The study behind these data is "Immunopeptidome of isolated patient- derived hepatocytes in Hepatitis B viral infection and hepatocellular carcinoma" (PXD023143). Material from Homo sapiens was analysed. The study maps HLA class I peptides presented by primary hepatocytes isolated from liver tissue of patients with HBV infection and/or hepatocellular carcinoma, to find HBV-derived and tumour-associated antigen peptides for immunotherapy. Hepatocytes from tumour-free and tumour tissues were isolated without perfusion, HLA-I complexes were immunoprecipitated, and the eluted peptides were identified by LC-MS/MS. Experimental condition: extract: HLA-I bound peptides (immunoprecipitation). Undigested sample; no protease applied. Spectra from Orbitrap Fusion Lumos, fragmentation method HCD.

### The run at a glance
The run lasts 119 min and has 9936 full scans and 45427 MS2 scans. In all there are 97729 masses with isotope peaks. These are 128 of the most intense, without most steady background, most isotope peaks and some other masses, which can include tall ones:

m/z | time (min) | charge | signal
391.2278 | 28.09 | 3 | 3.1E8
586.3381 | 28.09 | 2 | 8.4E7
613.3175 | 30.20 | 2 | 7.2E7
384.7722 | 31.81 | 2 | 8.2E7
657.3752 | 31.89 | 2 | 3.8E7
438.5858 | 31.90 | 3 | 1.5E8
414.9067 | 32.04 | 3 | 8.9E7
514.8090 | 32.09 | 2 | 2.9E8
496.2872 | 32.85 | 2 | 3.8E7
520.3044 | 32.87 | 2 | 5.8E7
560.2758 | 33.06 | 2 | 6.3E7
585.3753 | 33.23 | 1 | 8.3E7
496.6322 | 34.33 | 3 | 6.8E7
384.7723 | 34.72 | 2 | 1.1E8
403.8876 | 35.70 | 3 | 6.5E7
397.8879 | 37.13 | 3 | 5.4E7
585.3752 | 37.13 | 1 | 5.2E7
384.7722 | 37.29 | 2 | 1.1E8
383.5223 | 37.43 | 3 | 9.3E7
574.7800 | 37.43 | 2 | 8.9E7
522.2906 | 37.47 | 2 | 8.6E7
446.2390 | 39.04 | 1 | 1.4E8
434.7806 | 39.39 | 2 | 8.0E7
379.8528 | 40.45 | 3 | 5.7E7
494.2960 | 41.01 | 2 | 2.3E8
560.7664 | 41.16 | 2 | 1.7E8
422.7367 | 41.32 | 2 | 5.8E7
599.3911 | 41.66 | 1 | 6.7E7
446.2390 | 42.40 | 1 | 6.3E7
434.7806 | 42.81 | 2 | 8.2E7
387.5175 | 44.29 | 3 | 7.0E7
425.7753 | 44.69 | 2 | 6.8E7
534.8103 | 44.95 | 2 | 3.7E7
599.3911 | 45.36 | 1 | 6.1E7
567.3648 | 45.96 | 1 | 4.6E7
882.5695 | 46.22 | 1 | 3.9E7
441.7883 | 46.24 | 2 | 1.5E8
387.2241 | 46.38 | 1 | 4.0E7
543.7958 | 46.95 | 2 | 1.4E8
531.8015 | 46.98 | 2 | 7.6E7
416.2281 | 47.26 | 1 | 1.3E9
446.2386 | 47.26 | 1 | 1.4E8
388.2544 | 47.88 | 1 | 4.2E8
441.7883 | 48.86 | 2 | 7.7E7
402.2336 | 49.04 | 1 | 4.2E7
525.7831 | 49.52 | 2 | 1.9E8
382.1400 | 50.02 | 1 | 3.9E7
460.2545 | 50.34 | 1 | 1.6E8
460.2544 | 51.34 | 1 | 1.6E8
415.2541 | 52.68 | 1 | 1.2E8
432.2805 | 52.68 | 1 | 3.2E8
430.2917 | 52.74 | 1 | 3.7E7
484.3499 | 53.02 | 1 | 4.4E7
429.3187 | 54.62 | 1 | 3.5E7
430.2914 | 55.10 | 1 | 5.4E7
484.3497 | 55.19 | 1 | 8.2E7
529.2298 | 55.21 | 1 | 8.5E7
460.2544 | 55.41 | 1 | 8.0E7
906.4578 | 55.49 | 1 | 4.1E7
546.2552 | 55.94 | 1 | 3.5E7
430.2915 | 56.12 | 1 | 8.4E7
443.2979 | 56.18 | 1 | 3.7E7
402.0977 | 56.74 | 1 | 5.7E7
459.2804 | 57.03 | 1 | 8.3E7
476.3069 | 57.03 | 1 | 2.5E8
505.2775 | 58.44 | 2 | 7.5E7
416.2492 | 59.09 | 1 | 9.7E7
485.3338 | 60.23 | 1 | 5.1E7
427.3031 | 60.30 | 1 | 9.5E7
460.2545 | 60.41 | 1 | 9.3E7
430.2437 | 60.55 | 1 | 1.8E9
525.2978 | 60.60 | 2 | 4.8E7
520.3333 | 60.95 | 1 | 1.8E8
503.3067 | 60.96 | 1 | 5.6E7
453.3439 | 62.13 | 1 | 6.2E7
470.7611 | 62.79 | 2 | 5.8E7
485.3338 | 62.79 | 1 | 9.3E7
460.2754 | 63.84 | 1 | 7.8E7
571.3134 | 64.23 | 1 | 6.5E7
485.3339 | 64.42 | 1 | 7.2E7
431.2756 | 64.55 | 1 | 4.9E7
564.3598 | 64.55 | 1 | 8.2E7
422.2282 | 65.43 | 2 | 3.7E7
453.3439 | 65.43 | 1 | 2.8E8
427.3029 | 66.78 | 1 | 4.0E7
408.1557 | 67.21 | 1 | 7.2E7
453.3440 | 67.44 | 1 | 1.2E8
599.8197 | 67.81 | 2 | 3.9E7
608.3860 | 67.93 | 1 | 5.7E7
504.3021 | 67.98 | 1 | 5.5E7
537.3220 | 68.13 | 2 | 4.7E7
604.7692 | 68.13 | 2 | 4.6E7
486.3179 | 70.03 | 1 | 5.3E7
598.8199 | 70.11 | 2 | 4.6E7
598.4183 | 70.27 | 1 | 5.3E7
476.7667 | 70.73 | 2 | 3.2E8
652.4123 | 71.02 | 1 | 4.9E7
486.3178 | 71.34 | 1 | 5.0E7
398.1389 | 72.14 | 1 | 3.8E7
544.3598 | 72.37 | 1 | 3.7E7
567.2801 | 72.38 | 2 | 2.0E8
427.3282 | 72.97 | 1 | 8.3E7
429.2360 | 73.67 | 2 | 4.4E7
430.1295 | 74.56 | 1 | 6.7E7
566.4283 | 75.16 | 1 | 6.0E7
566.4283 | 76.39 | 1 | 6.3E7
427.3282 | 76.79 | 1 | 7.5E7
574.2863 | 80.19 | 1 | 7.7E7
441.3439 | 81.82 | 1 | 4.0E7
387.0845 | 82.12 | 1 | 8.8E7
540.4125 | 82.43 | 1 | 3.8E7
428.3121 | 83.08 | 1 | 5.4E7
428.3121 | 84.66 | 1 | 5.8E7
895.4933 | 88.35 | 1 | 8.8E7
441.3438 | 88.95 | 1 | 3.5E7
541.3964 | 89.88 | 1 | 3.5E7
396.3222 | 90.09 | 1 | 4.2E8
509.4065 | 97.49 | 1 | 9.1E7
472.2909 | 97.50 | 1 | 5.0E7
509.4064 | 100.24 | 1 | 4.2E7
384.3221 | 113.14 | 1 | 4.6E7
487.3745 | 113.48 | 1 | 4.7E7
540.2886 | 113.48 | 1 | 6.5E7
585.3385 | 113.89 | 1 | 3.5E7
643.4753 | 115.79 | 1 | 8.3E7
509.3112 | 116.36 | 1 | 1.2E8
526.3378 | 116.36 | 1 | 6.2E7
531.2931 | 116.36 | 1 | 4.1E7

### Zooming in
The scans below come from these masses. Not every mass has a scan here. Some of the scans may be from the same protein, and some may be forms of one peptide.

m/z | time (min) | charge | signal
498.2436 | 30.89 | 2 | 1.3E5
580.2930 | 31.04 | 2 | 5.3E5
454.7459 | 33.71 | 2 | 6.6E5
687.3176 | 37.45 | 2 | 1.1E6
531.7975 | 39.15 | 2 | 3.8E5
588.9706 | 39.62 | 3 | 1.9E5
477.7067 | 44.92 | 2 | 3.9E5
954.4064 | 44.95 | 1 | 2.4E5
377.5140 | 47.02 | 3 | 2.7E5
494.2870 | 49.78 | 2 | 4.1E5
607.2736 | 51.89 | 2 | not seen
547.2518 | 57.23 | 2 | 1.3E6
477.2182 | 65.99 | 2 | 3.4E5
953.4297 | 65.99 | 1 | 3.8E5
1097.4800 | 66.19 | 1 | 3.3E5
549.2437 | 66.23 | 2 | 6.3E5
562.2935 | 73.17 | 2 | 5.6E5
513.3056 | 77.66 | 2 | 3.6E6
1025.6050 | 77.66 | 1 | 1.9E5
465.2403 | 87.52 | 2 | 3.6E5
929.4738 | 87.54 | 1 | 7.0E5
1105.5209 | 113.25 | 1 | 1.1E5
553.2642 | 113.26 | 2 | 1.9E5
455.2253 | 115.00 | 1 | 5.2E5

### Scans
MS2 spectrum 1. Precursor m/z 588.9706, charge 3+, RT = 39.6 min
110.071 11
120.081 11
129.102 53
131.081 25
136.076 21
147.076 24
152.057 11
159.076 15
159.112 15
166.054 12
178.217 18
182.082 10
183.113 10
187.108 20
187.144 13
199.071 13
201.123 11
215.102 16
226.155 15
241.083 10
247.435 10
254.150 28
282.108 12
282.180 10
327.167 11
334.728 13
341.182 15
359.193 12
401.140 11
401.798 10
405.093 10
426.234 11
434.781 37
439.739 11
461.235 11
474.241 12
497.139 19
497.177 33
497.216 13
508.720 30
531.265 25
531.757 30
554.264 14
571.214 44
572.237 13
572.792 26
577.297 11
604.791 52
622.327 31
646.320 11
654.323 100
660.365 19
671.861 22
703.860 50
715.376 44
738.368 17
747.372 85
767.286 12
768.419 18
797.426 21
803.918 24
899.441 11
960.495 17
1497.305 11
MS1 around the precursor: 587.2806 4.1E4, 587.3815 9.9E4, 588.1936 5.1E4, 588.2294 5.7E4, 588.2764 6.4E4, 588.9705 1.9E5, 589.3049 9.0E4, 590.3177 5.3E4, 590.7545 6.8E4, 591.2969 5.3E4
Fragment annotation: y1 +Q (147.076), y4 +AKD (461.235), y6 +AK (660.365), y7 +H (797.426), y8 +Y (960.495), y9²⁺ +M(ox) (554.264), y10²⁺ +T (604.791), y11²⁺ +V (654.323), y12²⁺ +V (703.860), y13²⁺ +S (747.372), y14²⁺ +L (803.918), b2 +GT (159.076), b4 +LS (359.193), y10-CH4SO²⁺ (572.792), y11-CH4SO²⁺ (622.327), y12-CH4SO²⁺ (671.861), y13-CH4SO²⁺ (715.376), y13-H2O²⁺ (738.368), b3-H2O (254.150), b4-H2O (341.182), a2 (131.081), int. SV-CO (159.112), int. LS-H2O (183.113), int. SV (187.108), int. LS (201.123), imm. H (110.071), imm. Y (136.076)
Proposed peptides:
1. GTLSVVTM(ox)YHAKAKDQ (prob. 0.99)
Protein: Complement C3 (C3, P01024)

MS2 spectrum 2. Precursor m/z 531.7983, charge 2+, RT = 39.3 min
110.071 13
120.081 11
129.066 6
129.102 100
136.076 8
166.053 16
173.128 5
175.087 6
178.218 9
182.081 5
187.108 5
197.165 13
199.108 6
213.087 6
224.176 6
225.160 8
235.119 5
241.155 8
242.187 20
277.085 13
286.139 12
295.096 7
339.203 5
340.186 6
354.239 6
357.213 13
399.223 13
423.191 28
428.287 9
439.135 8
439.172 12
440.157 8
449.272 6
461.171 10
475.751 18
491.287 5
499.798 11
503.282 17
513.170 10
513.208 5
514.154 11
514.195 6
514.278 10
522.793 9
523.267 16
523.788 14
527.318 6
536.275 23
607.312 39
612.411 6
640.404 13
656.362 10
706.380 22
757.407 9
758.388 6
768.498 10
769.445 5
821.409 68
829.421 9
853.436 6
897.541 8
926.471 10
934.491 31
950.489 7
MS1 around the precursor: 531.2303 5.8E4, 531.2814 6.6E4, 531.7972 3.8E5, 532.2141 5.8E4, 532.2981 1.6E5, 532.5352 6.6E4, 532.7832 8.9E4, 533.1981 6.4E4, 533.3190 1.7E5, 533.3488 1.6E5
Fragment annotation: y1 +M(ox) (166.053), y2 +E (295.096), y3 +K (423.191), y4 +L (536.275), y5 +A (607.312), y6 +V (706.380), y7 +D (821.409), y8 +L (934.491), b2 +KL (242.187), b3 +D (357.213), b5 +VA (527.318), b6 +L (640.404), b7 +K (768.498), b8 +E (897.541), b8²⁺ (449.272), y2-H2O (277.085), y7-CH4SO (757.407), b2-H2O (224.176), b2-NH3 (225.160), b3-H2O (339.203), b3-NH3 (340.186), a6 (612.411), precursor-CH4SO²⁺ (499.798), precursor-H2O²⁺ (522.793), int. DVA (286.139), int. LDVA (399.223)
Proposed peptides:
1. KLDVALKEM(ox) (prob. 0.99)
Protein: Phosphatidylinositol 3,4,5-trisphosphate-dependent Rac exchanger 1 protein (PREX1, Q8TCU6)

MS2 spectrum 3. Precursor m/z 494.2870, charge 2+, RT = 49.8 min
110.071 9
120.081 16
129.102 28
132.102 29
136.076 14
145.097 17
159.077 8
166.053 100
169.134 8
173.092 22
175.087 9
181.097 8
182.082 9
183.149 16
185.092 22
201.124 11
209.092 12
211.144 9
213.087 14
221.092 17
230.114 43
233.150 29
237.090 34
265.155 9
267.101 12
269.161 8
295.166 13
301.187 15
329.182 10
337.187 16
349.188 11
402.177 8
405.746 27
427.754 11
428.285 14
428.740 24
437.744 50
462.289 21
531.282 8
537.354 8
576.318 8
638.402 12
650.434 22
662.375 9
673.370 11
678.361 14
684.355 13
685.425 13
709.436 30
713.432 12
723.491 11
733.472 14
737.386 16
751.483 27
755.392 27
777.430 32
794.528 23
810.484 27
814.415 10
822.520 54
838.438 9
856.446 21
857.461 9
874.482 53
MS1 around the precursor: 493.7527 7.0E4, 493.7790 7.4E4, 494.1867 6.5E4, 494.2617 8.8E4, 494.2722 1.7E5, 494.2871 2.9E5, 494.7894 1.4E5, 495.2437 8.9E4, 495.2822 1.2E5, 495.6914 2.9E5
Fragment annotation: y1 +M(ox) (166.053), y2 +A (237.090), y6 (678.361), y7 +V (777.430), y8 +P (874.482), y8²⁺ (437.744), b2 +LP (211.144), b6 (650.434), b7 +T (751.483), b8 +A (822.520), y2-CH4SO (173.092), y7-CH4SO (713.432), y8-CH4SO (810.484), y8-NH3 (857.461), y8-CH4SO²⁺ (405.746), y8-H2O²⁺ (428.740), b7-H2O (733.472), a2 (183.149), a7 (723.491), a8 (794.528), precursor-CH4SO²⁺ (462.289), int. PVRLA (537.354), int. PVRLAT (638.402)
Proposed peptides:
1. LPVRLATAM(ox) (prob. 0.99)
Protein: Patatin-like phospholipase domain-containing protein 2 (PNPLA2, Q96AD5)

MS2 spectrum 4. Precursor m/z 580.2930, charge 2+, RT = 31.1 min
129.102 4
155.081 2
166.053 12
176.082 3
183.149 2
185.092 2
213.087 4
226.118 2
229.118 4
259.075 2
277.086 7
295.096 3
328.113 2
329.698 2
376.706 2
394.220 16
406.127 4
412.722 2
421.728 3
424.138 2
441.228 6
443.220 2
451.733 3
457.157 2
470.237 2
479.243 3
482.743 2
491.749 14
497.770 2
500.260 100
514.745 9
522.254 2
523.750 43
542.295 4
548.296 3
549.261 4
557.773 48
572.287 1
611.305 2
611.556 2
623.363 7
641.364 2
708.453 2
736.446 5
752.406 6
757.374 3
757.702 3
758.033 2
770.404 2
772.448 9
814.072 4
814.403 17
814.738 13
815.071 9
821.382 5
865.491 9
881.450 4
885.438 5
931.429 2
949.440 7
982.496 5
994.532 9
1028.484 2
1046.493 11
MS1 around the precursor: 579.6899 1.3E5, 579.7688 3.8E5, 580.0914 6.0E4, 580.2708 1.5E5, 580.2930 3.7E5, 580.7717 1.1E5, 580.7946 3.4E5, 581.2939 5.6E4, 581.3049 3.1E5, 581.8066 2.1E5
Fragment annotation: y1 +M(ox) (166.053), y2 +E (295.096), y3 +E (424.138), y6 +RQI (821.382), y7 +Q (949.440), y8 +P (1046.493), y8²⁺ (523.750), b5 (623.363), b6 +I (736.446), b7 +E (865.491), b8 +E (994.532), b8²⁺ (497.770), y2-H2O (277.086), y3-H2O (406.127), y7-CH4SO (885.438), y7-H2O (931.429), y8-CH4SO (982.496), y8-H2O (1028.484), y8-CH4SO²⁺ (491.749), y8-H2O²⁺ (514.745), a2 (183.149), a6 (708.453), precursor-CH4SO²⁺ (548.296), int. PQRQIE (752.406)
Proposed peptides:
1. IPQRQIEEM(ox) (prob. 0.99)
Protein: Exostosin-2 (EXT2, Q93063)

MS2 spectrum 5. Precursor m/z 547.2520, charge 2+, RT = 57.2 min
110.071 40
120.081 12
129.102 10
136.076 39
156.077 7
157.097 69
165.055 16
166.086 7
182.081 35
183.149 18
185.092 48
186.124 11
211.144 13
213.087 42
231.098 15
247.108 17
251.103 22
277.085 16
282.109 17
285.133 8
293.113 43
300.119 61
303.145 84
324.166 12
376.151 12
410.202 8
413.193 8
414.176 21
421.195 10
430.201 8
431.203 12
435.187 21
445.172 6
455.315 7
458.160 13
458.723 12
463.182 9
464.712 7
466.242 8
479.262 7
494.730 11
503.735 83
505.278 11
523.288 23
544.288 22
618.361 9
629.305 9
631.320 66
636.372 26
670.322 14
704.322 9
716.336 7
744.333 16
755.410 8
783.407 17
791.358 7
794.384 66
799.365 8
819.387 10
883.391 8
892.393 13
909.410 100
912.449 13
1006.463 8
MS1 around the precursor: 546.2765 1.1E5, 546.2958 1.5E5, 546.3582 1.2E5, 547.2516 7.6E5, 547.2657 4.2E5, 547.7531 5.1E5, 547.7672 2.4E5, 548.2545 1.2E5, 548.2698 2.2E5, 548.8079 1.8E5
Fragment annotation: y1 +F (166.086), y2 +H (303.145), y3 +Q (431.203), y4 +L (544.288), y5 +S (631.320), y6 +Y (794.384), y7 +D (909.410), y8 +P (1006.463), y8²⁺ (503.735), b2 +SP (185.092), b3 +D (300.119), b4 +Y (463.182), b7 +SLQ (791.358), b8²⁺ +H (464.712), y2-H2O (285.133), y3-H2O (413.193), y3-NH3 (414.176), y8-H2O²⁺ (494.730), b3-H2O (282.109), b4-H2O (445.172), a2 (157.097), a4 (435.187), int. PD (213.087), int. YS (251.103), int. PDY (376.151), int. SLQH (466.242), int. PDYSLQ (704.322), imm. H (110.071), imm. F (120.081), imm. Y (136.076)
Proposed peptides:
1. SPDYSLQHF (prob. 0.99)
Protein: Tensin-1 (TNS1, Q9HBL0)

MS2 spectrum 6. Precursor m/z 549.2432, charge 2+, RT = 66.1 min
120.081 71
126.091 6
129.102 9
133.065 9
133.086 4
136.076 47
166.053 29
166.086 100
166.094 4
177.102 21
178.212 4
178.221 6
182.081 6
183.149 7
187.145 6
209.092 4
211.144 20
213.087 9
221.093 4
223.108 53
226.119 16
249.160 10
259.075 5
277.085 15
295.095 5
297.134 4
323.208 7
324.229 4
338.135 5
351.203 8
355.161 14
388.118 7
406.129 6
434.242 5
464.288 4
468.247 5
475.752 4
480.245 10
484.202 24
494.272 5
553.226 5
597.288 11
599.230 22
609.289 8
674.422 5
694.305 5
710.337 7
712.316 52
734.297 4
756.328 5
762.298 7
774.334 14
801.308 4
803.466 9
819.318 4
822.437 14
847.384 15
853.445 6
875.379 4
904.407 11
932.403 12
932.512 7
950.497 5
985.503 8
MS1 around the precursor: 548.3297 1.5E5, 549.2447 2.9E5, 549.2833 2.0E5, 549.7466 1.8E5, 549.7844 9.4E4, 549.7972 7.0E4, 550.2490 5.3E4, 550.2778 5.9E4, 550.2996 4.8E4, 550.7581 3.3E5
Fragment annotation: y1 +F (166.086), y2 +G (223.108), b2 +LP (211.144), b4 +QE (468.247), b5 +E (597.288), b6 +D (712.316), b7 +Y (875.379), b8 +G (932.403), b6-H2O (694.305), a2 (183.149), a7 (847.384), a8 (904.407), int. YG (221.093), int. PQ (226.119), int. PQE (355.161), int. PQEE (484.202), int. PQEED (599.230), int. PQEEDY (762.298), imm. F (120.081), imm. Y (136.076)
Proposed peptides:
1. LPQEEDYGF (prob. 0.99)
Protein: Phosphatidylinositol 3,4,5-trisphosphate-dependent Rac exchanger 1 protein (PREX1, Q8TCU6)
Probable co-eluting peptide: LPIPGPVEEM(ox) (2+, m/z 549.28): y1 (166.053), y2 (295.095), b3 (324.229), b7 (674.422), y7 (774.334), b8 (803.466), b9 (932.512)

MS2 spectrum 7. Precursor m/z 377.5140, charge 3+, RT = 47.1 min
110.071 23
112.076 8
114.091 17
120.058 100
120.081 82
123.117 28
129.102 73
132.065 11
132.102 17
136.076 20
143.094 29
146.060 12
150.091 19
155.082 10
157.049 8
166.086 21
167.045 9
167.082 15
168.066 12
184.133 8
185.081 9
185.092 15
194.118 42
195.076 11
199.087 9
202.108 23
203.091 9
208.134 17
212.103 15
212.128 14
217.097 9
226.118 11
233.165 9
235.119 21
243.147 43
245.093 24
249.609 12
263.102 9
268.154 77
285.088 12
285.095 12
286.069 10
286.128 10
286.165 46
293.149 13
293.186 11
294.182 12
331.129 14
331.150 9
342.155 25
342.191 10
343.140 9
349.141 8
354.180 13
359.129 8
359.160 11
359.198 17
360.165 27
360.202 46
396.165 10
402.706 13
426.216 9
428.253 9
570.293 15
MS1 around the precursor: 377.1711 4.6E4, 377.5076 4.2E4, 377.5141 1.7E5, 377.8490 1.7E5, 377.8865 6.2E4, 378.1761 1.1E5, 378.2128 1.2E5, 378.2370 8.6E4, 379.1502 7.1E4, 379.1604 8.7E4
Fragment annotation: y1 +F (166.086), y2 +K (294.182), y4 +FE (570.293), y5²⁺ +H (354.180), y6²⁺ +P (402.706), b2-H2O (195.076), a2 (185.092), imm. H (110.071), imm. F (120.081)
Proposed peptides:
1. DPNPHFEKF (prob. 0.99)
Protein: Thiol S-methyltransferase TMT1B (TMT1B, Q6UX53)

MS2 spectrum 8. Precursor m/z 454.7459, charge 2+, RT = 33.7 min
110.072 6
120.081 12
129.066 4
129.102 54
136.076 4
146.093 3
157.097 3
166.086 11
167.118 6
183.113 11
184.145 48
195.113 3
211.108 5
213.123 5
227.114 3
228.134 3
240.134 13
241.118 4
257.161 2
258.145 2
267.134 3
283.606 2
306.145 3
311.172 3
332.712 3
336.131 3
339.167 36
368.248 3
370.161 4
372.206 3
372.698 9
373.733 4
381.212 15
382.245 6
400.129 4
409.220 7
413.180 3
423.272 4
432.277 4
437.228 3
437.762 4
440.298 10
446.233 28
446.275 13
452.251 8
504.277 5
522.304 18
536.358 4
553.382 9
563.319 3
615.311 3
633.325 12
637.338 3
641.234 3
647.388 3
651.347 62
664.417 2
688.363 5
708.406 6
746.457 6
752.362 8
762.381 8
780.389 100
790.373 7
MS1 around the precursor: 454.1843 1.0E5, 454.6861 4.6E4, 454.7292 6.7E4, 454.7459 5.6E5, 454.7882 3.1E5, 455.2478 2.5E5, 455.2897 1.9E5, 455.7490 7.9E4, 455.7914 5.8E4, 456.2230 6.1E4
Fragment annotation: y1 +F (166.086), y3 +SR (409.220), y4 +I (522.304), y5 +E (651.347), y6 +E (780.389), b2 +KE (258.145), b6²⁺ (372.206), y6-H2O (762.381), b2-H2O (240.134), b2-NH3 (241.118), b3-NH3 (370.161), precursor-NH3²⁺ (446.233), imm. F (120.081)
Proposed peptides:
1. KEEISRF (prob. 0.90)

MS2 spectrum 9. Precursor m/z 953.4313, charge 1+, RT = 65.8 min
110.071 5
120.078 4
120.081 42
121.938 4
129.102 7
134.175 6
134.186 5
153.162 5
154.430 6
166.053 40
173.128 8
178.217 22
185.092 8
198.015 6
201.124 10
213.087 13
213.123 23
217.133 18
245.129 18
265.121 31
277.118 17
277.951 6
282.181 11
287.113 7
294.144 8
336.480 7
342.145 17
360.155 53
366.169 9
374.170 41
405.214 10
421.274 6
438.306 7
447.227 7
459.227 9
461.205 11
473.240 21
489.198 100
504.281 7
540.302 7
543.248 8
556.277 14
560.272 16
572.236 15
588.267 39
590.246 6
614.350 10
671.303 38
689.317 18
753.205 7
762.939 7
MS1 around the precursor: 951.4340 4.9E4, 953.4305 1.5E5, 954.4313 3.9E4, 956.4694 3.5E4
Fragment annotation: y1 +M(ox) (166.053), y2 +V (265.121), y3 +T (366.169), b2 +DP (213.087), b3 +F (360.155), b4 +E (489.198), b5 +V (588.267), b6 +T (689.317), y2-CH4SO (201.124), y4-H2O (447.227), b6-H2O (671.303), a2 (185.092), a4 (461.205), a5 (560.272), int. PF-CO (217.133), int. PF (245.129), int. FE (277.118), int. PFE (374.170), int. PFEV (473.240), imm. F (120.081)
Proposed peptides:
1. DPFEVTVM(ox) (prob. 0.99)
Protein: Complement C3 (C3, P01024)

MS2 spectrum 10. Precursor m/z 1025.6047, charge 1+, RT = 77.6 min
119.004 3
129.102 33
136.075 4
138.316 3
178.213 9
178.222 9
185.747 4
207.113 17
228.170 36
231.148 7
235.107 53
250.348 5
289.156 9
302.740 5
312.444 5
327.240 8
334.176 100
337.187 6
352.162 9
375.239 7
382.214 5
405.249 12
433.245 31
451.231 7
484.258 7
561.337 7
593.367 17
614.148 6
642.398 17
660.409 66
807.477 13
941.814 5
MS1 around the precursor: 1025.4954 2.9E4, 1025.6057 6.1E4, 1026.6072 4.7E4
Fragment annotation: y5 (593.367), b2 +AY (235.107), b3 +V (334.176), b4 +V (433.245), b5 +K (561.337), b6 +V (660.409), b7 +F (807.477), b6-H2O (642.398), a2 (207.113), a4 (405.249), int. VK (228.170), int. VVK (327.240), int. KVF (375.239), imm. Y (136.075)
Proposed peptides:
1. AYVVKVFSL (prob. 0.99)
Protein: Complement C3 (C3, P01024)

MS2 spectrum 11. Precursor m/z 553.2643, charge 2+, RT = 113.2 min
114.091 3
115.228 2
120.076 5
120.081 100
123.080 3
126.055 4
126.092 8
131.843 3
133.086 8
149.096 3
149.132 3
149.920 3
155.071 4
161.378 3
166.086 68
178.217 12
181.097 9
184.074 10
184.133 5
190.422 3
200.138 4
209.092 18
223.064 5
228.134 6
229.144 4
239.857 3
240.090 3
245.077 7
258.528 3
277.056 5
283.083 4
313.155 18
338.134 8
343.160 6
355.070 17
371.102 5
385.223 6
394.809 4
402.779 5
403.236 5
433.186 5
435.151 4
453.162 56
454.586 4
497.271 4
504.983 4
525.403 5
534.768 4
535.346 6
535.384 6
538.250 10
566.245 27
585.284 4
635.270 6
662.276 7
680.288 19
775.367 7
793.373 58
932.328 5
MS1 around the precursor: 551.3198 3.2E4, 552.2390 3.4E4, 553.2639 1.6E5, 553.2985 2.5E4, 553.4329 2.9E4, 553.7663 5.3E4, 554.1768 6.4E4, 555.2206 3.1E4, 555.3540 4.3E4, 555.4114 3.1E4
Fragment annotation: y1 +F (166.086), y2 +F (313.155), b2 +(pyro)-QP (209.092), b3 +E (338.134), b4 +D (453.162), b5 +L (566.245), b6 +N (680.288), b7 +L (793.373), b4-H2O (435.151), b6-H2O (662.276), b7-H2O (775.367), a2 (181.097), a5 (538.250), int. LN-CO (200.138), int. LN (228.134), int. ED (245.077), int. DLN (343.160), imm. F (120.081)
Proposed peptides:
1. (pyro)-QPEDLNLFF (prob. 0.99)
Protein: Integrin beta-5 (ITGB5, P18084)

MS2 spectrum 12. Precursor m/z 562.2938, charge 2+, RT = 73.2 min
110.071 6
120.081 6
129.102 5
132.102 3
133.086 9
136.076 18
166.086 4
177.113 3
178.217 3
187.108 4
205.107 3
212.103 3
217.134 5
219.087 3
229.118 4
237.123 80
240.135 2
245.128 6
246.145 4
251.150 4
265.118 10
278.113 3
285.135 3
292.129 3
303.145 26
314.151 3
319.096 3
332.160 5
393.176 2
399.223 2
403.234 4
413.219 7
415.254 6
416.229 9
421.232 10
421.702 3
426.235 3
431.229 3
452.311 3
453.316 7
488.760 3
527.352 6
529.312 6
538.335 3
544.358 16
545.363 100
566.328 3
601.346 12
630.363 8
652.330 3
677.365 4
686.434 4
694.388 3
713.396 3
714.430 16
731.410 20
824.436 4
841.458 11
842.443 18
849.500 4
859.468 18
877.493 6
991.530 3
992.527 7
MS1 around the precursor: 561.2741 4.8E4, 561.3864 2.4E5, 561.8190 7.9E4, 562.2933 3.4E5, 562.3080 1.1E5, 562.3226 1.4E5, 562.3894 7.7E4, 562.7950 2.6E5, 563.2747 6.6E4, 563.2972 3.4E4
Fragment annotation: y1 +F (166.086), y2 +H (303.145), y3 +L (416.229), y4 +L (529.312), y5 +T (630.363), y6 +T (731.410), y7 +Q (859.468), b2 +TY (265.118), b3 +Q (393.176), y2-H2O (285.135), y6-H2O (713.396), y7-H2O (841.458), y7-NH3 (842.443), y7-H2O²⁺ (421.232), a2 (237.123), int. LH (251.150), int. YQ (292.129), imm. H (110.071), imm. F (120.081), imm. Y (136.076)
Proposed peptides:
1. TYQTTLLHF (prob. 0.99)
Protein: Islet cell autoantigen 1 (ICA1, Q05084)

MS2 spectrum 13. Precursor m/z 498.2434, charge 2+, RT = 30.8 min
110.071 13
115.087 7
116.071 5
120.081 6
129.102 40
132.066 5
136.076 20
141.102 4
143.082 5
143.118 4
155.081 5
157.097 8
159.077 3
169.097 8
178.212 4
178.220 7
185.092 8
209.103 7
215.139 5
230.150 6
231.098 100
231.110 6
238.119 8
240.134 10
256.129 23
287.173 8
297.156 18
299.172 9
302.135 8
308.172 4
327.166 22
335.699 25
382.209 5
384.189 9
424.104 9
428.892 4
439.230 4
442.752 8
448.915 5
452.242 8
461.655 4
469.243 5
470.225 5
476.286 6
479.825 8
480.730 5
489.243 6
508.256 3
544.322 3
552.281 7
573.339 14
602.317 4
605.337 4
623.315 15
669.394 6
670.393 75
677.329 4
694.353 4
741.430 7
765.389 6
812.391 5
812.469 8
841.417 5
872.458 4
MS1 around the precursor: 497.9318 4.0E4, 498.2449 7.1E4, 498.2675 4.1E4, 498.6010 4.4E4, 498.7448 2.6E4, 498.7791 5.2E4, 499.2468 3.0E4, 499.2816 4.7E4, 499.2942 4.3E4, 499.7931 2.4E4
Fragment annotation: y2 +PD (231.098), y3 +A (302.135), y5 +PA (470.225), b2 +AA (143.082), b3 +P (240.134), b5 +AQ (439.230), b7 +SP (623.315), b8 +A (694.353), b9 +A (765.389), b6-H2O (508.256), b8-NH3 (677.329), a2 (115.087), precursor-H2O²⁺ (489.243), int. SPA-H2O (238.119), int. SPA (256.129), int. PAQ (297.156), int. SPAA (327.166), int. PAQS (384.189), int. PAQSPA (552.281)
Proposed peptides:
1. AAPAQSPAAPD (prob. 0.99)
Protein: Serine beta-lactamase-like protein LACTB, mitochondrial (LACTB, P83111)

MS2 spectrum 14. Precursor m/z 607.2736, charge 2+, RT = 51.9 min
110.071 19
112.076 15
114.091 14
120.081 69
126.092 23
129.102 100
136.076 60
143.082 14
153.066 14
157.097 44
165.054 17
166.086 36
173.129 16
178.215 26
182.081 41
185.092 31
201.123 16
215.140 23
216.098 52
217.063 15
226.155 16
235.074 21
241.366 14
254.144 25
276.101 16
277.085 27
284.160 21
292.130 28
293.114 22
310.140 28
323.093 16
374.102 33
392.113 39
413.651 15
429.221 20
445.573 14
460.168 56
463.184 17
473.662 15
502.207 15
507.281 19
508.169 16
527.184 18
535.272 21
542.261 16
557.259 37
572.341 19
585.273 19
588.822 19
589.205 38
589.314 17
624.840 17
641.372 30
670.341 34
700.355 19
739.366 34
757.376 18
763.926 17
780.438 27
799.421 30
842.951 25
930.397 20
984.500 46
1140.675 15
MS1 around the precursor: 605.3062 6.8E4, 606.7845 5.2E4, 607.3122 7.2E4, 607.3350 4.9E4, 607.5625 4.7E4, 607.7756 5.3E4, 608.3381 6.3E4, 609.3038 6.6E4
Fragment annotation: y1 +Y (182.081), y2 +Q (310.140), y8 (930.397), b2 +SP (185.092), b3 +V (284.160), b6 +GSE (557.259), b7 +I (670.341), b8 +S (757.376), y2-H2O (292.130), y2-NH3 (293.114), y4-NH3 (527.184), b8-H2O (739.366), a2 (157.097), imm. Y (136.076)
Proposed peptides:
1. SPVGSEISM(ox)QY (prob. 0.99)
Protein: Protein AF-10 (MLLT10, P55197)

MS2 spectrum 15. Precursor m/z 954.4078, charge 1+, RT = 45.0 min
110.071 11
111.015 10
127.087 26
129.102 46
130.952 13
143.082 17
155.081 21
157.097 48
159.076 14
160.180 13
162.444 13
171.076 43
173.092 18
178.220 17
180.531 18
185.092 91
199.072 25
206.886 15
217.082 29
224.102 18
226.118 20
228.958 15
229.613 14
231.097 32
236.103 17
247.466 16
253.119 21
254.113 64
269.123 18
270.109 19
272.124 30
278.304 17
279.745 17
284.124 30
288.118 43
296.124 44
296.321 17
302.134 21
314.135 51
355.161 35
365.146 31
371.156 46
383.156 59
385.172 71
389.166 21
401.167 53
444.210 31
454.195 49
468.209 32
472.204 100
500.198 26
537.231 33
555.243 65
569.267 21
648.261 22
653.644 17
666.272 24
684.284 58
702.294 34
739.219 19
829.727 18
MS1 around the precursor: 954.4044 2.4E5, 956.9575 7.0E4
Fragment annotation: y2 +SF (253.119), b2 +SP (185.092), b3 +S (272.124), b4 +E (401.167), b5 +A (472.204), b7 +TE (702.294), b4-H2O (383.156), b5-H2O (454.195), b6-H2O (555.243), b7-H2O (684.284), a2 (157.097), a5 (444.210), int. SEA-H2O (270.109), int. EAT-H2O (284.124), int. SEA (288.118), int. PSE-H2O (296.124), int. EAT (302.134), int. PSE (314.135), int. PSEA (385.172), int. SEAT (389.166)
Proposed peptides:
1. SPSEATESF (prob. 0.99)
Protein: Acyl-coenzyme A diphosphatase NUDT19 (NUDT19, A8MXV4)

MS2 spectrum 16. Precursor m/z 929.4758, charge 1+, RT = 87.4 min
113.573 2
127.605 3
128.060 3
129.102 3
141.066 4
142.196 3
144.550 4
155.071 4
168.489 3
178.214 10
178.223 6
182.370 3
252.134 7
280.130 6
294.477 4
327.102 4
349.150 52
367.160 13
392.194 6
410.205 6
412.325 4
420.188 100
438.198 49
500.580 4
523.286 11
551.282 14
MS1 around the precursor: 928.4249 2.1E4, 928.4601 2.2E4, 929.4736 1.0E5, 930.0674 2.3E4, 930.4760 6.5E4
Fragment annotation: b3 +(pyro)-QPA (280.130), b4 +S (367.160), b5 +A (438.198), b6 +I (551.282), b4-H2O (349.150), b5-H2O (420.188), a3 (252.134), a5 (410.205), a6 (523.286)
Proposed peptides:
1. (pyro)-QPASAIVNF (prob. 0.99)
Protein: Tensin-1 (TNS1, Q9HBL0) (or a close relative)

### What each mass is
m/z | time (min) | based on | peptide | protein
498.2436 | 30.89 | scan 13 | AAPAQSPAAPD | LACTB
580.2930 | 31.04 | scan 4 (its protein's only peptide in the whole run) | IPQRQIEEM(ox) | EXT2 (rests on one peptide)
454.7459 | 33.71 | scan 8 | KEEISRF | -
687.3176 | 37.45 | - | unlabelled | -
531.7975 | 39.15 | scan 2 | KLDVALKEM(ox) | PREX1
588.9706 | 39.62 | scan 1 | GTLSVVTM(ox)YHAKAKDQ | C3
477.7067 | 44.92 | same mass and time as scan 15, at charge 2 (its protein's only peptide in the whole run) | SPSEATESF | NUDT19 (rests on one peptide)
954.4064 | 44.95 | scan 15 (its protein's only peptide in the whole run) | SPSEATESF | NUDT19 (rests on one peptide)
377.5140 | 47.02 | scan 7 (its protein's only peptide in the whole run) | DPNPHFEKF | TMT1B (rests on one peptide)
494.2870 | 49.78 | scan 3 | LPVRLATAM(ox) | PNPLA2
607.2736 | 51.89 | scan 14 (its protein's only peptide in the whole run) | SPVGSEISM(ox)QY | MLLT10 (rests on one peptide)
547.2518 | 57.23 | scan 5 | SPDYSLQHF | TNS1
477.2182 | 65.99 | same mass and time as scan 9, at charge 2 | DPFEVTVM(ox) | C3
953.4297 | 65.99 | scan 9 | DPFEVTVM(ox) | C3
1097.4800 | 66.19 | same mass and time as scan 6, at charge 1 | LPQEEDYGF | PREX1
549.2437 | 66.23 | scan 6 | LPQEEDYGF | PREX1
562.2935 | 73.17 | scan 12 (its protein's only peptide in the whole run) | TYQTTLLHF | ICA1 (rests on one peptide)
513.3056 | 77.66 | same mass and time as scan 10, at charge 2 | AYVVKVFSL | C3
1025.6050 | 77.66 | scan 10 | AYVVKVFSL | C3
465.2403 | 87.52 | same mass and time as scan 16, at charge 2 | (pyro)-QPASAIVNF | TNS1 (or a close relative)
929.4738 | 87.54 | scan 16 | (pyro)-QPASAIVNF | TNS1 (or a close relative)
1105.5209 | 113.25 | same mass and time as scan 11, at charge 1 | (pyro)-QPEDLNLFF | ITGB5
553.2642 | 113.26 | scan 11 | (pyro)-QPEDLNLFF | ITGB5
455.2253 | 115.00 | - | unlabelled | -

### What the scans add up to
- Scans 1, 9 and 10: 3 peptides of Complement C3 (C3, P01024). These scans cover residues 819-826, 1080-1088 and 1340-1355 of its 1663 residues.
- Scans 2 and 6: 2 peptides of Phosphatidylinositol 3,4,5-trisphosphate-dependent Rac exchanger 1 protein (PREX1, Q8TCU6). These scans cover residues 629-637 and 1085-1093 of its 1659 residues.
- Scans 5 and 16: 2 peptides of Tensin-1 (TNS1, Q9HBL0). These scans cover residues 1250-1258 and 1819-1827 of its 1839 residues. 1 of the peptides could also come from a close relative.